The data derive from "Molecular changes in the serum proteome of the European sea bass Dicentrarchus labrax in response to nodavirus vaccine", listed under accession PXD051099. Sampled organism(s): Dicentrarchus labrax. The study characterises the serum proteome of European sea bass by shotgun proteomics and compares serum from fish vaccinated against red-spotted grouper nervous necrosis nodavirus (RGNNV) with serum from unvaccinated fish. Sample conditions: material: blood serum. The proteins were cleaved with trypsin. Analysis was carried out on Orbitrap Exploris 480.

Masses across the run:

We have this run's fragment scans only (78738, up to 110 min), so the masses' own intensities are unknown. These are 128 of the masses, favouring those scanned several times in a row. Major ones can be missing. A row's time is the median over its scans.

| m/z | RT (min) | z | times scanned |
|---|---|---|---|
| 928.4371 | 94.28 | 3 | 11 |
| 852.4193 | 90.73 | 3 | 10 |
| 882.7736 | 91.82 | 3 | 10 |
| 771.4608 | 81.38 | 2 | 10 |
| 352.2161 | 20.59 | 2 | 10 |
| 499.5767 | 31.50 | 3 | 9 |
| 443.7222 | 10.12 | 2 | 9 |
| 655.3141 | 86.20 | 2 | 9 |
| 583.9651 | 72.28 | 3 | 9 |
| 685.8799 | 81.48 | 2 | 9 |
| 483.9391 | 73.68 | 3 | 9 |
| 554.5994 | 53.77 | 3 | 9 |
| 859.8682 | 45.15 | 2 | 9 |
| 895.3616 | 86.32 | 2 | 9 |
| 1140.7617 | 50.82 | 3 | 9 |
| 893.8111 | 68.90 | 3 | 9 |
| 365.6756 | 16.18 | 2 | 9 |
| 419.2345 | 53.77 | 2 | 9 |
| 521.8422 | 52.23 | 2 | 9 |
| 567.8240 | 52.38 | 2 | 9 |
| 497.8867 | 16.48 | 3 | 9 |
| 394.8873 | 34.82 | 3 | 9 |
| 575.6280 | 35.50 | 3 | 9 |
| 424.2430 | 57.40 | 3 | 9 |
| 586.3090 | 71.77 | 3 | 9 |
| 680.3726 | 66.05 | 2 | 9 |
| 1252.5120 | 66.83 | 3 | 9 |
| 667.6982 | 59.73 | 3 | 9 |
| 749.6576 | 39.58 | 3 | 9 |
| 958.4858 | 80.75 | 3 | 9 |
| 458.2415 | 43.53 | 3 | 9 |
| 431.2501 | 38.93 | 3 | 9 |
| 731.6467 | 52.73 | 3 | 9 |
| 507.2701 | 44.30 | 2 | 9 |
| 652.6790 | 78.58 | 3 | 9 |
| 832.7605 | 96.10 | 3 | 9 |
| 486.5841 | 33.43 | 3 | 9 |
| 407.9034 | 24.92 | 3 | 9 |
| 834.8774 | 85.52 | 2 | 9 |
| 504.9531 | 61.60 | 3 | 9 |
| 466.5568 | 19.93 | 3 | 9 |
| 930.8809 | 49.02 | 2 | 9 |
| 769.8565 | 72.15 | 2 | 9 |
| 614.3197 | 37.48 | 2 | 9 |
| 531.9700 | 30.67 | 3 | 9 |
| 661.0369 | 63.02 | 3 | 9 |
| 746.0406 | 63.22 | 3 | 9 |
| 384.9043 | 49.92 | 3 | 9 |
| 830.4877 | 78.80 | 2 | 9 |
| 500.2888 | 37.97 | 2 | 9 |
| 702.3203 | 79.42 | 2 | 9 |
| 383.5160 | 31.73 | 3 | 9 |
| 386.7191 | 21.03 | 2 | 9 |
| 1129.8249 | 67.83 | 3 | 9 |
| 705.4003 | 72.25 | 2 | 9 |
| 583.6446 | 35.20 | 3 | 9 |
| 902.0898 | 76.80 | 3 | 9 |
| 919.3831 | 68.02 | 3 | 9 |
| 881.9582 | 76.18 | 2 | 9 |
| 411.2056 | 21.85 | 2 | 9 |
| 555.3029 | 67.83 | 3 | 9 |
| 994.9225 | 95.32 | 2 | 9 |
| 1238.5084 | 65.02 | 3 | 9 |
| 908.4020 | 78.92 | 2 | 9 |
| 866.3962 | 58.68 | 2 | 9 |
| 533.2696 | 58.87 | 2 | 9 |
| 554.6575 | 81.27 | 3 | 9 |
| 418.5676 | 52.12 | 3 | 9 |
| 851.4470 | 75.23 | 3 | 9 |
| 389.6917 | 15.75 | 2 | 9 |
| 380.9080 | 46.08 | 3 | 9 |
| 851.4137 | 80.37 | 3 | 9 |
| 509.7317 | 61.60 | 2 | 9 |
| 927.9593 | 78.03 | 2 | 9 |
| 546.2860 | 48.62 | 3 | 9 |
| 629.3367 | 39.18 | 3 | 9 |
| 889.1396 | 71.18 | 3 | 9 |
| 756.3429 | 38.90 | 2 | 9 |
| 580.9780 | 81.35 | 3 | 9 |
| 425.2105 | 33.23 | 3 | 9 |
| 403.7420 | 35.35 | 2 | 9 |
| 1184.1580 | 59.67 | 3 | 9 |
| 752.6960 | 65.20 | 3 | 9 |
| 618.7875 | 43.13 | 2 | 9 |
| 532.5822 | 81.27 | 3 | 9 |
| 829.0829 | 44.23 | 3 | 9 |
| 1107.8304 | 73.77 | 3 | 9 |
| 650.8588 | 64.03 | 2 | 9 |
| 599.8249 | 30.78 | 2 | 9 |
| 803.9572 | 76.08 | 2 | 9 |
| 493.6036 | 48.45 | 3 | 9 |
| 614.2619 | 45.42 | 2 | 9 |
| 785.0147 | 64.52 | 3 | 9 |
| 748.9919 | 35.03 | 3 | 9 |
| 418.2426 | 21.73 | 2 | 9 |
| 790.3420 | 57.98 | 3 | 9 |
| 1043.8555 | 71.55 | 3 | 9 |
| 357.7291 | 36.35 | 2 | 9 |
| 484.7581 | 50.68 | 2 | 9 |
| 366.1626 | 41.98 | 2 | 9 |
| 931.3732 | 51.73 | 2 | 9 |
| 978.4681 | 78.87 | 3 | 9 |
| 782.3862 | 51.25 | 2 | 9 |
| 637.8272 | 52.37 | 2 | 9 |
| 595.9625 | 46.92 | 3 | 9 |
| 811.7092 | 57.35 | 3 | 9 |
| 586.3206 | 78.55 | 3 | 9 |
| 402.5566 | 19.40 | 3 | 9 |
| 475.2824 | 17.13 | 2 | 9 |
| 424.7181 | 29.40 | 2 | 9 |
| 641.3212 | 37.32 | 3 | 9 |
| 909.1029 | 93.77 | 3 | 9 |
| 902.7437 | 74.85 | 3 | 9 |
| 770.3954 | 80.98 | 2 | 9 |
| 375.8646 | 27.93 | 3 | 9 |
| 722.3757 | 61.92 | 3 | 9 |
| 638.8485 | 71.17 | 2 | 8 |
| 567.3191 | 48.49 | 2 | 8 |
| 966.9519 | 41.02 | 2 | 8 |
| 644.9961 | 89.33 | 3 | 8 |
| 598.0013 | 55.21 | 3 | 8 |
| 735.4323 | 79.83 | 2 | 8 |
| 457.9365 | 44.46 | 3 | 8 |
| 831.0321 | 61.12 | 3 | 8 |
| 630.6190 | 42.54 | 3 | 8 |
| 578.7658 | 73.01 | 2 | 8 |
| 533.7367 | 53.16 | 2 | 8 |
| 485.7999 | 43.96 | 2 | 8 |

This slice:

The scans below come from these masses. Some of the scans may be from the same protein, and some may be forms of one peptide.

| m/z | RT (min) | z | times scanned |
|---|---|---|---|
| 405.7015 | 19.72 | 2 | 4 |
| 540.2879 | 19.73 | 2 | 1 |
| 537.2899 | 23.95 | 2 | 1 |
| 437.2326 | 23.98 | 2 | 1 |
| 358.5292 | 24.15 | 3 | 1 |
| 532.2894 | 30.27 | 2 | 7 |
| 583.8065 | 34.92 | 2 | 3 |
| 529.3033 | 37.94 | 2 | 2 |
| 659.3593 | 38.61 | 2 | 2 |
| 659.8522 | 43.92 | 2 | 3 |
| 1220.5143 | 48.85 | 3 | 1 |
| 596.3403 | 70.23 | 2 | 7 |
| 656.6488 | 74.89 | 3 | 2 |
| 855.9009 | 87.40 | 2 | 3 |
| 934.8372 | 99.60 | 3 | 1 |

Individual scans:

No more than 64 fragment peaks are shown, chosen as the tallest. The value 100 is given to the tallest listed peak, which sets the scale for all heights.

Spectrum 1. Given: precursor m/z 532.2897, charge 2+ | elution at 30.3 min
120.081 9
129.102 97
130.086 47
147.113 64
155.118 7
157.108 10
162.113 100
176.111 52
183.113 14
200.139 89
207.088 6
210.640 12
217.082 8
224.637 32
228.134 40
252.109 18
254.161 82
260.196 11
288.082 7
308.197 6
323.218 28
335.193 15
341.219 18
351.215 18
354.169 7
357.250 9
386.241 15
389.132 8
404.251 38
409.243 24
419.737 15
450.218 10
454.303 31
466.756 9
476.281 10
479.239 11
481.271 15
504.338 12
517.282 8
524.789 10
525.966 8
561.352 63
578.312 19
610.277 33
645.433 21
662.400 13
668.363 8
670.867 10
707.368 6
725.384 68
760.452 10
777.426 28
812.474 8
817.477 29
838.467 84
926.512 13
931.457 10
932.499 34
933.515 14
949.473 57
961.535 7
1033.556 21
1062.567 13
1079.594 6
Sequences that fit:
1) HNLNMPPLK [0.99]
Source protein: Vitellogenin domain-containing protein (pum2, A0A8C4GTF6)
Ions assigned:
120.081 9 ?
129.102 97 y1-H2O
130.086 47 y1-NH3
147.113 64 y1
155.118 7 ?
157.108 10 ?
162.113 100 ?
176.111 52 ?
183.113 14 ?
200.139 89 ?
207.088 6 ?
210.640 12 ?
217.082 8 ?
224.637 32 ?
228.134 40 ?
252.109 18 b2
254.161 82 ?
260.196 11 y2
288.082 7 ?
308.197 6 ?
323.218 28 ?
335.193 15 ?
341.219 18 ?
351.215 18 ?
354.169 7 b6²⁺
357.250 9 y3
386.241 15 ?
389.132 8 ?
404.251 38 ?
409.243 24 ?
419.737 15 ?
450.218 10 ?
454.303 31 y4
466.756 9 ?
476.281 10 ?
479.239 11 b4
481.271 15 ?
504.338 12 ?
517.282 8 ?
524.789 10 ?
525.966 8 ?
561.352 63 ?
578.312 19 ?
610.277 33 b5
645.433 21 ?
662.400 13 ?
668.363 8 ?
670.867 10 ?
707.368 6 ?
725.384 68 ?
760.452 10 ?
777.426 28 ?
812.474 8 y7
817.477 29 ?
838.467 84 ?
926.512 13 y8
931.457 10 ?
932.499 34 ?
933.515 14 ?
949.473 57 ?
961.535 7 ?
1033.556 21 ?
1062.567 13 ?
1079.594 6 ?
Further peaks fit a co-eluting peptide: RPPPLTDGDIKGSLK/3 at m/z 531.97, with 254.161 b2; 351.215 b3; 404.251 y4; 561.352 b5; 645.433 y6; 662.400 b6; 760.452 y7; 777.426 b7; 817.477 y8; 932.499 y9; 949.473 b9; 1033.556 y10

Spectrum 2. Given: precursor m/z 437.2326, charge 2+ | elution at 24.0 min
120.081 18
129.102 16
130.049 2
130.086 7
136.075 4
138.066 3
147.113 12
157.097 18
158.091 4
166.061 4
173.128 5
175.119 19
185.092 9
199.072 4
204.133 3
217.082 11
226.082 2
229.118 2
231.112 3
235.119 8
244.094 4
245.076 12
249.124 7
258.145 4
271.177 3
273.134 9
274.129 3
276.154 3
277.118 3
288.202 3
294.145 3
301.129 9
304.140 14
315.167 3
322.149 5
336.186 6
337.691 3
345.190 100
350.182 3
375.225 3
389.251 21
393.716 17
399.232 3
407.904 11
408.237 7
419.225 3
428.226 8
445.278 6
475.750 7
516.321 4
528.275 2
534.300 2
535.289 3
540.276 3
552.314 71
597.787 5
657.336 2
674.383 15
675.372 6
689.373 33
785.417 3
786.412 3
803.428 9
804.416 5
Sequences that fit:
1) SPHYTLR [0.99]
Source protein: Vitellogenin domain-containing protein (pum2, A0A8C4GTF6)
Ions assigned:
120.081 18 ?
129.102 16 ?
130.049 2 ?
130.086 7 ?
136.075 4 immonium Y
138.066 3 ?
147.113 12 ?
157.097 18 a2
158.091 4 y1-NH3
166.061 4 ?
173.128 5 ?
175.119 19 y1
185.092 9 b2
199.072 4 ?
204.133 3 ?
217.082 11 ?
226.082 2 ?
229.118 2 ?
231.112 3 ?
235.119 8 PH internal
244.094 4 ?
245.076 12 ?
249.124 7 ?
258.145 4 ?
271.177 3 y2-NH3
273.134 9 HY-CO internal
274.129 3 ?
276.154 3 ?
277.118 3 ?
288.202 3 y2
294.145 3 ?
301.129 9 HY internal
304.140 14 b3-H2O
315.167 3 ?
322.149 5 b3
336.186 6 y5-H2O²⁺
337.691 3 ?
345.190 100 y5²⁺
350.182 3 ?
375.225 3 ?
389.251 21 y3
393.716 17 y6²⁺
399.232 3 ?
407.904 11 ?
408.237 7 ?
419.225 3 ?
428.226 8 p-H2O²⁺
445.278 6 ?
475.750 7 ?
516.321 4 ?
528.275 2 ?
534.300 2 y4-H2O
535.289 3 y4-NH3
540.276 3 ?
552.314 71 y4
597.787 5 ?
657.336 2 ?
674.383 15 ?
675.372 6 ?
689.373 33 y5
785.417 3 ?
786.412 3 ?
803.428 9 ?
804.416 5 ?

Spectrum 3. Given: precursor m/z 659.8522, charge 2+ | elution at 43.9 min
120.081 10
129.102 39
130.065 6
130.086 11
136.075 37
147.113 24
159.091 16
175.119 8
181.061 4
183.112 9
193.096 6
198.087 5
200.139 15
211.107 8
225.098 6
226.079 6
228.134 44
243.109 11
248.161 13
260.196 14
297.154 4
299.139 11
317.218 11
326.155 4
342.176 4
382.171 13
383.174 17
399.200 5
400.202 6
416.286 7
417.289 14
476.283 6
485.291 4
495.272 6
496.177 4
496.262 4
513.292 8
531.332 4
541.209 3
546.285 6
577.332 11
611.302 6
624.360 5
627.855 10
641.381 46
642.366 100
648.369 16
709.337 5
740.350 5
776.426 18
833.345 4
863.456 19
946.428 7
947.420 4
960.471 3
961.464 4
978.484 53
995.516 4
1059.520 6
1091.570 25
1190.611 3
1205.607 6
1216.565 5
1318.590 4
Sequences that fit:
1) INLN[+0.9840]SQATSTLR [0.99]
Source protein: Vitellogenin domain-containing protein (pum2, A0A8C4GTF6)
Ions assigned:
120.081 10 ?
129.102 39 ?
130.065 6 ?
130.086 11 ?
136.075 37 ?
147.113 24 ?
159.091 16 ?
175.119 8 y1
181.061 4 ?
183.112 9 ?
193.096 6 ?
198.087 5 ?
200.139 15 a2
211.107 8 b2-NH3
225.098 6 ?
226.079 6 ?
228.134 44 b2
243.109 11 ?
248.161 13 ?
260.196 14 ?
297.154 4 ?
299.139 11 ?
317.218 11 ?
326.155 4 ?
342.176 4 ?
382.171 13 ?
383.174 17 ?
399.200 5 ?
400.202 6 ?
416.286 7 ?
417.289 14 ?
476.283 6 y4
485.291 4 ?
495.272 6 ?
496.177 4 ?
496.262 4 ?
513.292 8 ?
531.332 4 ?
541.209 3 ?
546.285 6 y10²⁺
577.332 11 y5
611.302 6 ?
624.360 5 ?
627.855 10 ?
641.381 46 ?
642.366 100 ?
648.369 16 y6
709.337 5 ?
740.350 5 ?
776.426 18 y7
833.345 4 ?
863.456 19 y8
946.428 7 ?
947.420 4 ?
960.471 3 y9-H2O
961.464 4 y9-NH3
978.484 53 y9
995.516 4 ?
1059.520 6 ?
1091.570 25 y10
1190.611 3 ?
1205.607 6 y11
1216.565 5 ?
1318.590 4 ?

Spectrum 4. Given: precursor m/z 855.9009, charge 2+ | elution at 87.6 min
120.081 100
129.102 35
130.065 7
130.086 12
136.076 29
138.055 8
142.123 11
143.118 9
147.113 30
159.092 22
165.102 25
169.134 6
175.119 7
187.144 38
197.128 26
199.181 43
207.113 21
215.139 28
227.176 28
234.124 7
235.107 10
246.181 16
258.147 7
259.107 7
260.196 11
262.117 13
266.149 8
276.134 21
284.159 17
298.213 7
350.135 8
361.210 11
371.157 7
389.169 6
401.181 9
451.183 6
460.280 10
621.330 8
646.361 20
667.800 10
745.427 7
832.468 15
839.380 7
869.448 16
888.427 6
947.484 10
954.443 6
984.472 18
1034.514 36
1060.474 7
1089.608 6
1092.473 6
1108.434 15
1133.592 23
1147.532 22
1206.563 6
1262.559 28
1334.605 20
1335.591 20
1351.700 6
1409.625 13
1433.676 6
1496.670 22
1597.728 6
Sequences that fit:
1) ITSFDYDTFTMELK [0.99]
Source protein: Vitellogenin domain-containing protein (pum2, A0A8C4GTF6)
Ions assigned:
120.081 100 immonium F
129.102 35 y1-H2O
130.065 7 ?
130.086 12 y1-NH3
136.076 29 immonium Y
138.055 8 ?
142.123 11 ?
143.118 9 ?
147.113 30 y1
159.092 22 ?
165.102 25 ?
169.134 6 ?
175.119 7 ?
187.144 38 a2
197.128 26 b2-H2O
199.181 43 ?
207.113 21 SF-CO internal
215.139 28 b2
227.176 28 ?
234.124 7 ?
235.107 10 SF internal
246.181 16 ?
258.147 7 ?
259.107 7 ?
260.196 11 y2
262.117 13 ?
266.149 8 ?
276.134 21 ?
284.159 17 b3-H2O
298.213 7 ?
350.135 8 SFD internal
361.210 11 ?
371.157 7 ?
389.169 6 ?
401.181 9 ?
451.183 6 TSFD internal
460.280 10 ?
621.330 8 y5
646.361 20 ?
667.800 10 ?
745.427 7 ?
832.468 15 ?
839.380 7 ?
869.448 16 y7
888.427 6 ?
947.484 10 ?
954.443 6 ?
984.472 18 y8
1034.514 36 ?
1060.474 7 ?
1089.608 6 ?
1092.473 6 ?
1108.434 15 ?
1133.592 23 ?
1147.532 22 y9
1206.563 6 ?
1262.559 28 y10
1334.605 20 ?
1335.591 20 ?
1351.700 6 ?
1409.625 13 y11
1433.676 6 ?
1496.670 22 y12
1597.728 6 y13

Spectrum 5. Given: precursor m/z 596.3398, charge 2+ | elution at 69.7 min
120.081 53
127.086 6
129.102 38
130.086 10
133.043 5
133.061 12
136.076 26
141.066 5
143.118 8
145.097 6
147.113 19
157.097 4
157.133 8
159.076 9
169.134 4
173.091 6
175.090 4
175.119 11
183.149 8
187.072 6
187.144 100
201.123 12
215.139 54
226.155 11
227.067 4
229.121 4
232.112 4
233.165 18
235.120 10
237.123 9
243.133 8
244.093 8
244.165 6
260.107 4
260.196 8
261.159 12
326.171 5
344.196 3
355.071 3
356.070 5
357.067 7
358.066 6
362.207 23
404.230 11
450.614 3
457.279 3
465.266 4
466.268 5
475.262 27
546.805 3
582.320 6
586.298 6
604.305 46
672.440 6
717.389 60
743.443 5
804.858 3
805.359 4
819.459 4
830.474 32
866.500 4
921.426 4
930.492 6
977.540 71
Sequences that fit:
1) TIFLLEAGTAR [0.99]
Source protein: Vitellogenin domain-containing protein (pum2, A0A8C4GTF6)
Ions assigned:
120.081 53 immonium F
127.086 6 ?
129.102 38 ?
130.086 10 ?
133.043 5 ?
133.061 12 ?
136.076 26 ?
141.066 5 GT-H2O internal
143.118 8 ?
145.097 6 TA-CO internal
147.113 19 ?
157.097 4 ?
157.133 8 ?
159.076 9 GT internal
169.134 4 ?
173.091 6 TA internal
175.090 4 ?
175.119 11 y1
183.149 8 ?
187.072 6 ?
187.144 100 a2
201.123 12 ?
215.139 54 b2
226.155 11 ?
227.067 4 ?
229.121 4 ?
232.112 4 ?
233.165 18 IF-CO internal
235.120 10 ?
237.123 9 ?
243.133 8 LE internal
244.093 8 ?
244.165 6 ?
260.107 4 ?
260.196 8 ?
261.159 12 IF internal
326.171 5 ?
344.196 3 b3-H2O
355.071 3 ?
356.070 5 ?
357.067 7 ?
358.066 6 ?
362.207 23 b3
404.230 11 y4
450.614 3 ?
457.279 3 b4-H2O
465.266 4 ?
466.268 5 ?
475.262 27 y5
546.805 3 ?
582.320 6 ?
586.298 6 y6-H2O
604.305 46 y6
672.440 6 ?
717.389 60 y7
743.443 5 ?
804.858 3 ?
805.359 4 ?
819.459 4 ?
830.474 32 y8
866.500 4 ?
921.426 4 ?
930.492 6 ?
977.540 71 y9

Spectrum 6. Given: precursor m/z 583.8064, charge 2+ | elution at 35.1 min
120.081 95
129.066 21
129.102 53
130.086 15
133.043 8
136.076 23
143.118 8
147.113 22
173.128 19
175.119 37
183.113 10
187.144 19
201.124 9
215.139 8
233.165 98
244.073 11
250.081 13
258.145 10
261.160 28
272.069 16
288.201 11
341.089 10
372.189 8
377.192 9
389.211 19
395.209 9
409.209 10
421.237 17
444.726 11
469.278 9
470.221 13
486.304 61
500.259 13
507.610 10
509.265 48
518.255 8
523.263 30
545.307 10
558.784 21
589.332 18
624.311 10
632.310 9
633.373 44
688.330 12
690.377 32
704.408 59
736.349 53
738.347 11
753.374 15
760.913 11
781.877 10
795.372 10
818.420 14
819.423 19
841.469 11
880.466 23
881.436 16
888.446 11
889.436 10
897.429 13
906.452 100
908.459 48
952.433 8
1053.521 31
Sequences that fit:
1) IFSETSLNQK [0.99]
Source protein: Vitellogenin domain-containing protein (pum2, A0A8C4GTF6)
Ions assigned:
120.081 95 immonium F
129.066 21 ?
129.102 53 y1-H2O
130.086 15 y1-NH3
133.043 8 ?
136.076 23 ?
143.118 8 ?
147.113 22 y1
173.128 19 ?
175.119 37 ?
183.113 10 ?
187.144 19 ?
201.124 9 ?
215.139 8 ?
233.165 98 a2
244.073 11 ?
250.081 13 ?
258.145 10 y2-NH3
261.160 28 b2
272.069 16 ?
288.201 11 ?
341.089 10 ?
372.189 8 y3-NH3
377.192 9 ?
389.211 19 y3
395.209 9 ?
409.209 10 ?
421.237 17 ?
444.726 11 y8-H2O²⁺
469.278 9 ?
470.221 13 ?
486.304 61 ?
500.259 13 ?
507.610 10 ?
509.265 48 ?
518.255 8 y9-H2O²⁺
523.263 30 ?
545.307 10 ?
558.784 21 ?
589.332 18 y5
624.311 10 ?
632.310 9 ?
633.373 44 ?
688.330 12 ?
690.377 32 y6
704.408 59 ?
736.349 53 ?
738.347 11 ?
753.374 15 ?
760.913 11 ?
781.877 10 ?
795.372 10 ?
818.420 14 ?
819.423 19 y7
841.469 11 ?
880.466 23 ?
881.436 16 ?
888.446 11 y8-H2O
889.436 10 ?
897.429 13 ?
906.452 100 y8
908.459 48 ?
952.433 8 ?
1053.521 31 y9
Further peaks fit a co-eluting peptide: LDTHRDGLHAFPITR/3 at m/z 583.64, with 175.119 y1; 486.304 y4; 633.373 y5; 704.408 y6; 738.347 b6; 795.372 b7; 841.469 y7; 908.459 b8

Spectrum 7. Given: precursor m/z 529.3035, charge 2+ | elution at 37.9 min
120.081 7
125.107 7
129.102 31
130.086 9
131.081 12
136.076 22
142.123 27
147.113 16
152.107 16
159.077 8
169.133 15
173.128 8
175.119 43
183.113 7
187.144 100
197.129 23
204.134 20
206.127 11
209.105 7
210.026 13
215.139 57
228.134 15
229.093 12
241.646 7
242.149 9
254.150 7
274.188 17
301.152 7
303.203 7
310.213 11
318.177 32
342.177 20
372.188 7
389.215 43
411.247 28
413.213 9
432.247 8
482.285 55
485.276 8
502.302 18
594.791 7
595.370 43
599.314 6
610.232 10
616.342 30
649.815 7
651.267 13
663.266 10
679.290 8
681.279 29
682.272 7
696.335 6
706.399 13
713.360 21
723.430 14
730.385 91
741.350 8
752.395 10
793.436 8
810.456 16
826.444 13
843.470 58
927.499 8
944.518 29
Sequences that fit:
1) LTINNLANGK [0.99]
Source protein: Vitellogenin domain-containing protein (pum2, A0A8C4GTF6)
Ions assigned:
120.081 7 ?
125.107 7 ?
129.102 31 y1-H2O
130.086 9 y1-NH3
131.081 12 ?
136.076 22 ?
142.123 27 ?
147.113 16 y1
152.107 16 ?
159.077 8 ?
169.133 15 ?
173.128 8 ?
175.119 43 ?
183.113 7 ?
187.144 100 a2
197.129 23 b2-H2O
204.134 20 y2
206.127 11 ?
209.105 7 ?
210.026 13 ?
215.139 57 b2
228.134 15 IN internal
229.093 12 NN internal
241.646 7 ?
242.149 9 ?
254.150 7 ?
274.188 17 ?
301.152 7 y3-NH3
303.203 7 ?
310.213 11 b3-H2O
318.177 32 y3
342.177 20 INN internal
372.188 7 y4-NH3
389.215 43 y4
411.247 28 ?
413.213 9 NNLA internal
432.247 8 ?
482.285 55 ?
485.276 8 y5-NH3
502.302 18 y5
594.791 7 ?
595.370 43 ?
599.314 6 y6-NH3
610.232 10 ?
616.342 30 y6
649.815 7 ?
651.267 13 ?
663.266 10 ?
679.290 8 ?
681.279 29 ?
682.272 7 ?
696.335 6 ?
706.399 13 ?
713.360 21 y7-NH3
723.430 14 ?
730.385 91 y7
741.350 8 ?
752.395 10 ?
793.436 8 ?
810.456 16 ?
826.444 13 y8-NH3
843.470 58 y8
927.499 8 y9-NH3
944.518 29 y9

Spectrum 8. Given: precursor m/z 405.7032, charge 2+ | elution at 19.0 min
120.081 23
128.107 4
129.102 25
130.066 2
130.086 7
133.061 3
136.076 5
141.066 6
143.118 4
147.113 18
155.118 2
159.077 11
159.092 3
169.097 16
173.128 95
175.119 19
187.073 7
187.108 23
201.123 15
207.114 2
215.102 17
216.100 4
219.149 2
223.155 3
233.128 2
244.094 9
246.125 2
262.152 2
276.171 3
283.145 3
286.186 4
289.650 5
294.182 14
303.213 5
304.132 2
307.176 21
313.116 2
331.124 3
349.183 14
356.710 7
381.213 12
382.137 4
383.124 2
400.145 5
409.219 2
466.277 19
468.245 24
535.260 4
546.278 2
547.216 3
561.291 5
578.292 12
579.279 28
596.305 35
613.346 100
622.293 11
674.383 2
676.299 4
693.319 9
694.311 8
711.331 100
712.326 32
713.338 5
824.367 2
Sequences that fit:
1) VDQSSFK [0.99]
Source protein: Vitellogenin domain-containing protein (pum2, A0A8C4GTF6)
Ions assigned:
120.081 23 immonium F
128.107 4 ?
129.102 25 y1-H2O
130.066 2 ?
130.086 7 y1-NH3
133.061 3 ?
136.076 5 ?
141.066 6 ?
143.118 4 ?
147.113 18 y1
155.118 2 ?
159.077 11 ?
159.092 3 ?
169.097 16 ?
173.128 95 ?
175.119 19 ?
187.073 7 ?
187.108 23 a2
201.123 15 ?
207.114 2 ?
215.102 17 b2
216.100 4 ?
219.149 2 ?
223.155 3 ?
233.128 2 ?
244.094 9 ?
246.125 2 ?
262.152 2 ?
276.171 3 y2-H2O
283.145 3 ?
286.186 4 ?
289.650 5 y5-H2O²⁺
294.182 14 y2
303.213 5 ?
304.132 2 ?
307.176 21 ?
313.116 2 DQS-H2O internal
331.124 3 DQS internal
349.183 14 ?
356.710 7 ?
381.213 12 y3
382.137 4 ?
383.124 2 ?
400.145 5 ?
409.219 2 ?
466.277 19 ?
468.245 24 y4
535.260 4 ?
546.278 2 ?
547.216 3 ?
561.291 5 ?
578.292 12 y5-H2O
579.279 28 y5-NH3
596.305 35 y5
613.346 100 ?
622.293 11 ?
674.383 2 ?
676.299 4 ?
693.319 9 y6-H2O
694.311 8 y6-NH3
711.331 100 y6
712.326 32 ?
713.338 5 ?
824.367 2 ?

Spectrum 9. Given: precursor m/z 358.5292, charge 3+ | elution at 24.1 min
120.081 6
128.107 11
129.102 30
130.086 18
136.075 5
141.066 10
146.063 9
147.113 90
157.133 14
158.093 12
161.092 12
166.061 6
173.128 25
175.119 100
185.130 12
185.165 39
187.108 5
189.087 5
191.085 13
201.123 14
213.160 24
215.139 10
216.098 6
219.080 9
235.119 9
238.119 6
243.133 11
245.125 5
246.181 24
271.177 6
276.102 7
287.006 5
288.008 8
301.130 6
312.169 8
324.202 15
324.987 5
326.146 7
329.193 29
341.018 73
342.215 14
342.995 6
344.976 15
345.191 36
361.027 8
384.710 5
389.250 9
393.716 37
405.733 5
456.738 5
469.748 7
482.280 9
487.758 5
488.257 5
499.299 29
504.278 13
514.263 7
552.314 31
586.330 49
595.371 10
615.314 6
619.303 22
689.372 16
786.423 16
Relative to scan 2, the neutral mass is about 200.12 Da heavier. The peaks in common include scan 2's y1, y3, y4, y5, y5²⁺ and y6²⁺.
Sequences that fit:
1) VTSPHYTLR [0.99]
Source protein: Vitellogenin domain-containing protein (pum2, A0A8C4GTF6)
Ions assigned:
120.081 6 ?
128.107 11 ?
129.102 30 ?
130.086 18 ?
136.075 5 immonium Y
141.066 10 ?
146.063 9 ?
147.113 90 ?
157.133 14 ?
158.093 12 y1-NH3
161.092 12 ?
166.061 6 ?
173.128 25 a2
175.119 100 y1
185.130 12 ?
185.165 39 ?
187.108 5 ?
189.087 5 ?
191.085 13 ?
201.123 14 b2
213.160 24 ?
215.139 10 ?
216.098 6 ?
219.080 9 ?
235.119 9 ?
238.119 6 ?
243.133 11 ?
245.125 5 ?
246.181 24 ?
271.177 6 y2-NH3
276.102 7 ?
287.006 5 ?
288.008 8 ?
301.130 6 ?
312.169 8 ?
324.202 15 ?
324.987 5 ?
326.146 7 ?
329.193 29 ?
341.018 73 ?
342.215 14 ?
342.995 6 ?
344.976 15 ?
345.191 36 y5²⁺
361.027 8 ?
384.710 5 y6-H2O²⁺
389.250 9 y3
393.716 37 y6²⁺
405.733 5 ?
456.738 5 ?
469.748 7 ?
482.280 9 ?
487.758 5 y8²⁺
488.257 5 y8²⁺ 13C
499.299 29 ?
504.278 13 ?
514.263 7 ?
552.314 31 y4
586.330 49 ?
595.371 10 ?
615.314 6 ?
619.303 22 ?
689.372 16 y5
786.423 16 y6

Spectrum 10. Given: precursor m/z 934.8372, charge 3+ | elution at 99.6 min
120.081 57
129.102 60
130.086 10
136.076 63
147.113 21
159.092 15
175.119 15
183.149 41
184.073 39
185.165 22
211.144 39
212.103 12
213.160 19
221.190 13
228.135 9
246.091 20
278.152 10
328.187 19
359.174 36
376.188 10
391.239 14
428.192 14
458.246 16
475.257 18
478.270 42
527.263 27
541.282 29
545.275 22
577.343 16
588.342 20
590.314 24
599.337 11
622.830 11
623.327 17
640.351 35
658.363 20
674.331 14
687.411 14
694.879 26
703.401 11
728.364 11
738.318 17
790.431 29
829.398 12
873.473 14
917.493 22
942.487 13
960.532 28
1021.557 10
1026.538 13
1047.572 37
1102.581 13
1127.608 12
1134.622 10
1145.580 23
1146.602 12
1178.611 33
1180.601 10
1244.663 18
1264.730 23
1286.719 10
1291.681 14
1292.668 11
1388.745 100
Sequences that fit:
1) VLDFIVDASANVAVPLMSGLSISENIK [0.99]
Source protein: Vitellogenin domain-containing protein (pum2, A0A8C4GTF6)
Ions assigned:
120.081 57 immonium F
129.102 60 y1-H2O
130.086 10 y1-NH3
136.076 63 ?
147.113 21 y1
159.092 15 ?
175.119 15 ?
183.149 41 ?
184.073 39 ?
185.165 22 a2
211.144 39 ?
212.103 12 ?
213.160 19 b2
221.190 13 ?
228.135 9 ?
246.091 20 ?
278.152 10 ?
328.187 19 b3
359.174 36 ?
376.188 10 LDF internal
391.239 14 ?
428.192 14 ?
458.246 16 ?
475.257 18 b4
478.270 42 ?
527.263 27 ?
541.282 29 ?
545.275 22 ?
577.343 16 ?
588.342 20 b5
590.314 24 y5
599.337 11 ?
622.830 11 ?
623.327 17 ?
640.351 35 ?
658.363 20 ?
674.331 14 ?
687.411 14 b6
694.879 26 y13²⁺
703.401 11 y6
728.364 11 ?
738.318 17 ?
790.431 29 y7
829.398 12 ?
873.473 14 b8
917.493 22 ?
942.487 13 b9-H2O
960.532 28 y9
1021.557 10 ?
1026.538 13 ?
1047.572 37 y10
1102.581 13 ?
1127.608 12 ?
1134.622 10 ?
1145.580 23 b11
1146.602 12 ?
1178.611 33 y11
1180.601 10 ?
1244.663 18 b12
1264.730 23 ?
1286.719 10 ?
1291.681 14 y12
1292.668 11 ?
1388.745 100 y13

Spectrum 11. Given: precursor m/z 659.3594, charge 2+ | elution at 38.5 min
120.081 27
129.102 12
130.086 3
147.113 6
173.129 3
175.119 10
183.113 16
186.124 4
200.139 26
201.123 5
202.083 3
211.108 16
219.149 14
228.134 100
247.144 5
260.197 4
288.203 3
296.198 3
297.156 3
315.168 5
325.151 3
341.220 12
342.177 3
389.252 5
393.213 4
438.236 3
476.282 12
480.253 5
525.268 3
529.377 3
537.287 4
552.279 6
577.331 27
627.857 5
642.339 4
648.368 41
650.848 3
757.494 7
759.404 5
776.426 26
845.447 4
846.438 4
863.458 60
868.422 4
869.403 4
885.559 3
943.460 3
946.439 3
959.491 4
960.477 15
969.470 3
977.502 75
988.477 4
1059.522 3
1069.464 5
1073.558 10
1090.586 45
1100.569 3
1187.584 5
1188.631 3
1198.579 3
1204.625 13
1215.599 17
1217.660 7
Relative to scan 3, this peptide measures about 0.99 Da lighter. Recurring here: that scan's b2, y1, y4, y5, y6, y7 and y8. Shifted by that mass: that scan's y9 to 977.502, y10 to 1090.586, y11 to 1204.625.
Sequences that fit:
1) INLNSQATSTLR [0.99]
Source protein: Vitellogenin domain-containing protein (pum2, A0A8C4GTF6)
Ions assigned:
120.081 27 ?
129.102 12 ?
130.086 3 ?
147.113 6 ?
173.129 3 ?
175.119 10 y1
183.113 16 ?
186.124 4 ?
200.139 26 a2
201.123 5 ?
202.083 3 NS internal
211.108 16 b2-NH3
219.149 14 ?
228.134 100 b2
247.144 5 ?
260.197 4 ?
288.203 3 y2
296.198 3 ?
297.156 3 LNS-H2O internal
315.168 5 LNS internal
325.151 3 ?
341.220 12 b3
342.177 3 NLN internal
389.252 5 y3
393.213 4 ?
438.236 3 b4-NH3
476.282 12 y4
480.253 5 y9-H2O²⁺
525.268 3 b5-NH3
529.377 3 ?
537.287 4 y10-NH3²⁺
552.279 6 ?
577.331 27 y5
627.857 5 ?
642.339 4 ?
648.368 41 y6
650.848 3 p-NH3²⁺
757.494 7 ?
759.404 5 y7-NH3
776.426 26 y7
845.447 4 y8-H2O
846.438 4 y8-NH3
863.458 60 y8
868.422 4 ?
869.403 4 ?
885.559 3 ?
943.460 3 ?
946.439 3 ?
959.491 4 y9-H2O
960.477 15 y9-NH3
969.470 3 ?
977.502 75 y9
988.477 4 ?
1059.522 3 ?
1069.464 5 ?
1073.558 10 y10-NH3
1090.586 45 y10
1100.569 3 ?
1187.584 5 ?
1188.631 3 ?
1198.579 3 ?
1204.625 13 y11
1215.599 17 ?
1217.660 7 ?

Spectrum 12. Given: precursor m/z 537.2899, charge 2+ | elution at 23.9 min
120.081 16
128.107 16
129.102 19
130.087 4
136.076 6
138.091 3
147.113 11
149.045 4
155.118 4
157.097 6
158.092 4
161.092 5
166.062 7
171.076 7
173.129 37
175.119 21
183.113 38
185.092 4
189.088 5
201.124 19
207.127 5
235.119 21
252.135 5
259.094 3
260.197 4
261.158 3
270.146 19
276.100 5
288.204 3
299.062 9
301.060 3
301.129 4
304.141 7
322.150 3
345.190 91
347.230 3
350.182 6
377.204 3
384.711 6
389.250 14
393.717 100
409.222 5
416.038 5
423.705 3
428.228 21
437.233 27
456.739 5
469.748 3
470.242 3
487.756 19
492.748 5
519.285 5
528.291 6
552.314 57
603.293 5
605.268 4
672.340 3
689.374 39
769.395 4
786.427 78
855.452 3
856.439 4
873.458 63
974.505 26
Same neutral mass as scan 9, at another charge and at about the same time. The peaks in common include that scan's y1, y3, y4, y5, y5²⁺, y6, y6²⁺ and y8²⁺.
Sequences that fit:
1) VTSPHYTLR [0.99]
Source protein: Vitellogenin domain-containing protein (pum2, A0A8C4GTF6)
Ions assigned:
120.081 16 ?
128.107 16 ?
129.102 19 ?
130.087 4 ?
136.076 6 immonium Y
138.091 3 ?
147.113 11 ?
149.045 4 ?
155.118 4 ?
157.097 6 SP-CO internal
158.092 4 y1-NH3
161.092 5 TS-CO internal
166.062 7 ?
171.076 7 TS-H2O internal
173.129 37 a2
175.119 21 y1
183.113 38 b2-H2O
185.092 4 SP internal
189.088 5 TS internal
201.124 19 b2
207.127 5 ?
235.119 21 PH internal
252.135 5 ?
259.094 3 ?
260.197 4 ?
261.158 3 ?
270.146 19 b3-H2O
276.100 5 ?
288.204 3 y2
299.062 9 ?
301.060 3 ?
301.129 4 HY internal
304.141 7 SPH-H2O internal
322.150 3 SPH internal
345.190 91 y5²⁺
347.230 3 ?
350.182 6 ?
377.204 3 ?
384.711 6 y6-H2O²⁺
389.250 14 y3
393.717 100 y6²⁺
409.222 5 ?
416.038 5 ?
423.705 3 ?
428.228 21 y7-H2O²⁺
437.233 27 y7²⁺
456.739 5 ?
469.748 3 ?
470.242 3 ?
487.756 19 y8²⁺
492.748 5 ?
519.285 5 ?
528.291 6 ?
552.314 57 y4
603.293 5 ?
605.268 4 ?
672.340 3 y5-NH3
689.374 39 y5
769.395 4 y6-NH3
786.427 78 y6
855.452 3 y7-H2O
856.439 4 y7-NH3
873.458 63 y7
974.505 26 y8

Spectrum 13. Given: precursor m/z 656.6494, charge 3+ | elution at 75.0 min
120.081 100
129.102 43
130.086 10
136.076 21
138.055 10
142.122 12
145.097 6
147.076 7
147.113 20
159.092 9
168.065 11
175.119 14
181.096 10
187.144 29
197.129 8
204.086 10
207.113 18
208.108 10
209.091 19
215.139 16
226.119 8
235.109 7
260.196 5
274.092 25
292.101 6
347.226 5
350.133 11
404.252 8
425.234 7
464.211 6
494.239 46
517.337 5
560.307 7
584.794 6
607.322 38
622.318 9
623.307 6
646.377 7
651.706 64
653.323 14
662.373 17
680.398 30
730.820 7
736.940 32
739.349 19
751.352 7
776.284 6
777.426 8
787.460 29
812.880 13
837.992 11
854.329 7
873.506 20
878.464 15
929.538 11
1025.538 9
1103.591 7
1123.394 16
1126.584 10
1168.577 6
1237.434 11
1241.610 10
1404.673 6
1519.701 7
Against scan 4, this peptide measures about 257.14 Da heavier. The peaks in common include that scan's b2 and y1. Moved by the same mass: scan 4's y2 to 517.337 (y4 here), y5 to 878.464 (y7 here), y7 to 1126.584 (y9 here), y8 to 1241.610 (y10 here), y9 to 1404.673 (y11 here).
Sequences that fit:
1) ITSFDYDTFTMELKEK [0.99]
Source protein: Vitellogenin domain-containing protein (pum2, A0A8C4GTF6)
Ions assigned:
120.081 100 immonium F
129.102 43 y1-H2O
130.086 10 y1-NH3
136.076 21 immonium Y
138.055 10 ?
142.122 12 ?
145.097 6 ?
147.076 7 ?
147.113 20 y1
159.092 9 ?
168.065 11 ?
175.119 14 ?
181.096 10 ?
187.144 29 a2
197.129 8 b2-H2O
204.086 10 ?
207.113 18 ?
208.108 10 ?
209.091 19 ?
215.139 16 b2
226.119 8 ?
235.109 7 ?
260.196 5 ?
274.092 25 ?
292.101 6 ?
347.226 5 ?
350.133 11 SFD internal
404.252 8 y3
425.234 7 ?
464.211 6 ?
494.239 46 ?
517.337 5 y4
560.307 7 ?
584.794 6 ?
607.322 38 ?
622.318 9 ?
623.307 6 ?
646.377 7 y5
651.706 64 ?
653.323 14 ?
662.373 17 ?
680.398 30 ?
730.820 7 ?
736.940 32 ?
739.349 19 ?
751.352 7 y12-H2O²⁺
776.284 6 ?
777.426 8 y6
787.460 29 ?
812.880 13 ?
837.992 11 ?
854.329 7 ?
873.506 20 ?
878.464 15 y7
929.538 11 ?
1025.538 9 y8
1103.591 7 ?
1123.394 16 ?
1126.584 10 y9
1168.577 6 ?
1237.434 11 ?
1241.610 10 y10
1404.673 6 y11
1519.701 7 y12

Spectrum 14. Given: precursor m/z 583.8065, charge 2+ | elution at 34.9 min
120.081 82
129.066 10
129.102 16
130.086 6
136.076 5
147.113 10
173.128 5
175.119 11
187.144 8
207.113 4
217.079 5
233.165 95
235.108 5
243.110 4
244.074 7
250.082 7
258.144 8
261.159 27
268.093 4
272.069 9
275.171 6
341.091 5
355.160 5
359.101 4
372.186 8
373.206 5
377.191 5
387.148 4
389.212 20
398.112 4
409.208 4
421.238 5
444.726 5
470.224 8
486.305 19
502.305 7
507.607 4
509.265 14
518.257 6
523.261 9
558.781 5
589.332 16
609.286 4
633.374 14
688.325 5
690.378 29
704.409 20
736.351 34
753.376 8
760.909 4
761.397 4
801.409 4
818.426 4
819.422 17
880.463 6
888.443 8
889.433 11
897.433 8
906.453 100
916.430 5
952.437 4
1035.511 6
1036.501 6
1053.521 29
The same precursor as scan 6 and at about the same time. The peaks in common include that scan's b2, y1, y3, y5, y6, y7, y8 and y9.
Sequences that fit:
1) IFSETSLNQK [0.99]
Source protein: Vitellogenin domain-containing protein (pum2, A0A8C4GTF6)
Ions assigned:
120.081 82 immonium F
129.066 10 ?
129.102 16 y1-H2O
130.086 6 y1-NH3
136.076 5 ?
147.113 10 y1
173.128 5 ?
175.119 11 ?
187.144 8 ?
207.113 4 FS-CO internal
217.079 5 ?
233.165 95 a2
235.108 5 FS internal
243.110 4 NQ internal
244.074 7 ?
250.082 7 ?
258.144 8 y2-NH3
261.159 27 b2
268.093 4 ?
272.069 9 ?
275.171 6 y2
341.091 5 ?
355.160 5 ?
359.101 4 ?
372.186 8 y3-NH3
373.206 5 ?
377.191 5 ?
387.148 4 ?
389.212 20 y3
398.112 4 ?
409.208 4 ?
421.238 5 ?
444.726 5 y8-H2O²⁺
470.224 8 ?
486.305 19 ?
502.305 7 ?
507.607 4 ?
509.265 14 ?
518.257 6 y9-H2O²⁺
523.261 9 ?
558.781 5 ?
589.332 16 y5
609.286 4 ?
633.374 14 ?
688.325 5 ?
690.378 29 y6
704.409 20 ?
736.351 34 ?
753.376 8 ?
760.909 4 ?
761.397 4 ?
801.409 4 y7-H2O
818.426 4 ?
819.422 17 y7
880.463 6 ?
888.443 8 y8-H2O
889.433 11 y8-NH3
897.433 8 ?
906.453 100 y8
916.430 5 ?
952.437 4 ?
1035.511 6 y9-H2O
1036.501 6 y9-NH3
1053.521 29 y9

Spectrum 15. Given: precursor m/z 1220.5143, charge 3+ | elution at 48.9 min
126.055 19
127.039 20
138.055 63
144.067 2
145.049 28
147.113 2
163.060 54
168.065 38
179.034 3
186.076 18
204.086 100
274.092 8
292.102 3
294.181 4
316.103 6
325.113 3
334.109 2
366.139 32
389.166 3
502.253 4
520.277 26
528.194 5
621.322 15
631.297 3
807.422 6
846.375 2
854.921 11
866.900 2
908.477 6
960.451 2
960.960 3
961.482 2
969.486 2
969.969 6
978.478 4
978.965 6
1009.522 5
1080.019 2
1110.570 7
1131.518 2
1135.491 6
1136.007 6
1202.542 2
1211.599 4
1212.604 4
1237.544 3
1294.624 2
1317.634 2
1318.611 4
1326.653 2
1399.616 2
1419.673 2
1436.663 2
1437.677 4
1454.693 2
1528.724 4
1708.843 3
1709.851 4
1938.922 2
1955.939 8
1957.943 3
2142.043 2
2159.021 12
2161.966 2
Sequences that fit:
1) TTADLENTTTTSVTPEFK, glycosylated (about 1703 Da of glycan, composition uncertain), taking the precursor as the M+1 isotope peak [0.90]
Source protein: Vitellogenin domain-containing protein (pum2, A0A8C4GTF6)
Ions assigned:
126.055 19 ?
127.039 20 ?
138.055 63 ox HexNAc fragment
144.067 2 ox HexNAc fragment
145.049 28 ?
147.113 2 y1
163.060 54 ?
168.065 38 ox HexNAc-2H2O
179.034 3 ?
186.076 18 ox HexNAc-H2O
204.086 100 ox HexNAc
274.092 8 ?
292.102 3 ?
294.181 4 y2
316.103 6 ?
325.113 3 ?
334.109 2 ?
366.139 32 ox HexHexNAc
389.166 3 b4
502.253 4 b5
520.277 26 y4
528.194 5 ox Hex2HexNAc
621.322 15 y5
631.297 3 b6
807.422 6 y7
846.375 2 b8
854.921 11 ?
866.900 2 ?
908.477 6 y8
960.451 2 ?
960.960 3 ?
961.482 2 ?
969.486 2 ?
969.969 6 ?
978.478 4 Y0²⁺
978.965 6 ?
1009.522 5 y9
1080.019 2 Y1²⁺
1110.570 7 y10
1131.518 2 b11-H2O
1135.491 6 ?
1136.007 6 ?
1202.542 2 ?
1211.599 4 y11
1212.604 4 y11 13C
1237.544 3 ?
1294.624 2 ?
1317.634 2 b13-H2O
1318.611 4 b13-NH3
1326.653 2 ?
1399.616 2 ?
1419.673 2 b14-NH3
1436.663 2 b14
1437.677 4 y13-NH3
1454.693 2 y13
1528.724 4 ?
1708.843 3 ?
1709.851 4 ?
1938.922 2 ?
1955.939 8 Y0
1957.943 3 ?
2142.043 2 ?
2159.021 12 Y1
2161.966 2 ?

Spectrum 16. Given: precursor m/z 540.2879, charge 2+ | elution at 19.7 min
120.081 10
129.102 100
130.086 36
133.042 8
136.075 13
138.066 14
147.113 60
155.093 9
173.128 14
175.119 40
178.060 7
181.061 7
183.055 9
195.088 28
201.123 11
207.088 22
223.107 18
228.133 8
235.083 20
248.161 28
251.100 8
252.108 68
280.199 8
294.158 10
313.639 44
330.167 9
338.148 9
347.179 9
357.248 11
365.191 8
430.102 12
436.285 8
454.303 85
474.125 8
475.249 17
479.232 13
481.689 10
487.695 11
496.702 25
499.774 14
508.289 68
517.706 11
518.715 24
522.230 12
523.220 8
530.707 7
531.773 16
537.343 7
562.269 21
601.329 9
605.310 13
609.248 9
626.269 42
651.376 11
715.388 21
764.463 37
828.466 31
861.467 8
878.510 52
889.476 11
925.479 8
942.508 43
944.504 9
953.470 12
Against scan 1, this peptide measures about 16.00 Da heavier. Shared peaks include that scan's b2, b4, y1, y3 and y4. Moved by the same mass: scan 1's b5 to 626.269, y7 to 828.466, y8 to 942.508.
Sequences that fit:
1) HNLNM[+15.9949]PPLK [0.99]
Source protein: Vitellogenin domain-containing protein (pum2, A0A8C4GTF6)
Ions assigned:
120.081 10 ?
129.102 100 y1-H2O
130.086 36 y1-NH3
133.042 8 ?
136.075 13 ?
138.066 14 ?
147.113 60 y1
155.093 9 ?
173.128 14 ?
175.119 40 ?
178.060 7 ?
181.061 7 ?
183.055 9 ?
195.088 28 ?
201.123 11 ?
207.088 22 ?
223.107 18 ?
228.133 8 ?
235.083 20 b2-NH3
248.161 28 ?
251.100 8 ?
252.108 68 b2
280.199 8 ?
294.158 10 ?
313.639 44 b5²⁺
330.167 9 ?
338.148 9 ?
347.179 9 b3-H2O
357.248 11 y3
365.191 8 b3
430.102 12 ?
436.285 8 ?
454.303 85 y4
474.125 8 ?
475.249 17 ?
479.232 13 b4
481.689 10 ?
487.695 11 ?
496.702 25 ?
499.774 14 ?
508.289 68 p-CH4SO²⁺
517.706 11 ?
518.715 24 ?
522.230 12 ?
523.220 8 ?
530.707 7 ?
531.773 16 p-NH3²⁺
537.343 7 ?
562.269 21 b5-CH4SO
601.329 9 y5
605.310 13 ?
609.248 9 b5-NH3
626.269 42 b5
651.376 11 y6-CH4SO
715.388 21 y6
764.463 37 y7-CH4SO
828.466 31 y7
861.467 8 ?
878.510 52 y8-CH4SO
889.476 11 ?
925.479 8 y8-NH3
942.508 43 y8
944.504 9 ?
953.470 12 ?

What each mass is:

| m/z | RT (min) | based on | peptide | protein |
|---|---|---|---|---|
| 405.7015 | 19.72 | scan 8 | VDQSSFK | pum2 |
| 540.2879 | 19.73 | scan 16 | HNLNM[+15.9949]PPLK | pum2 |
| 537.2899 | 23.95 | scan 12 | VTSPHYTLR | pum2 |
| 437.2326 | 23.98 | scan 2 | SPHYTLR | pum2 |
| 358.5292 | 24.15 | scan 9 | VTSPHYTLR | pum2 |
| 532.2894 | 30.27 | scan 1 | HNLNMPPLK | pum2 |
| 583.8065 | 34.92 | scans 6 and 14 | IFSETSLNQK | pum2 |
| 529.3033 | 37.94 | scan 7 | LTINNLANGK | pum2 |
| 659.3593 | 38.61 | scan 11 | INLNSQATSTLR | pum2 |
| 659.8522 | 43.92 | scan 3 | INLN[+0.9840]SQATSTLR | pum2 |
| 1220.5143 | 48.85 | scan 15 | TTADLENTTTTSVTPEFK carrying about 1703 Da of N-glycan of unsettled composition, taking the precursor as the M+1 isotope peak | pum2 |
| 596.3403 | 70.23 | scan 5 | TIFLLEAGTAR | pum2 |
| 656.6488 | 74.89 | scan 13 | ITSFDYDTFTMELKEK | pum2 |
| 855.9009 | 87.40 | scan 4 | ITSFDYDTFTMELK | pum2 |
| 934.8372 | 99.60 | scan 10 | VLDFIVDASANVAVPLMSGLSISENIK | pum2 |

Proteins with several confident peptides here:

- Scans 1, 2, 3, 4, 5, 6, 7, 8, 9, 10, 11, 12, 13, 14, 15 and 16: 12 peptides of Vitellogenin domain-containing protein (pum2, A0A8C4GTF6). These scans cover residues 2175-2190, 2209-2281 and 2336-2375 of its 3268 residues.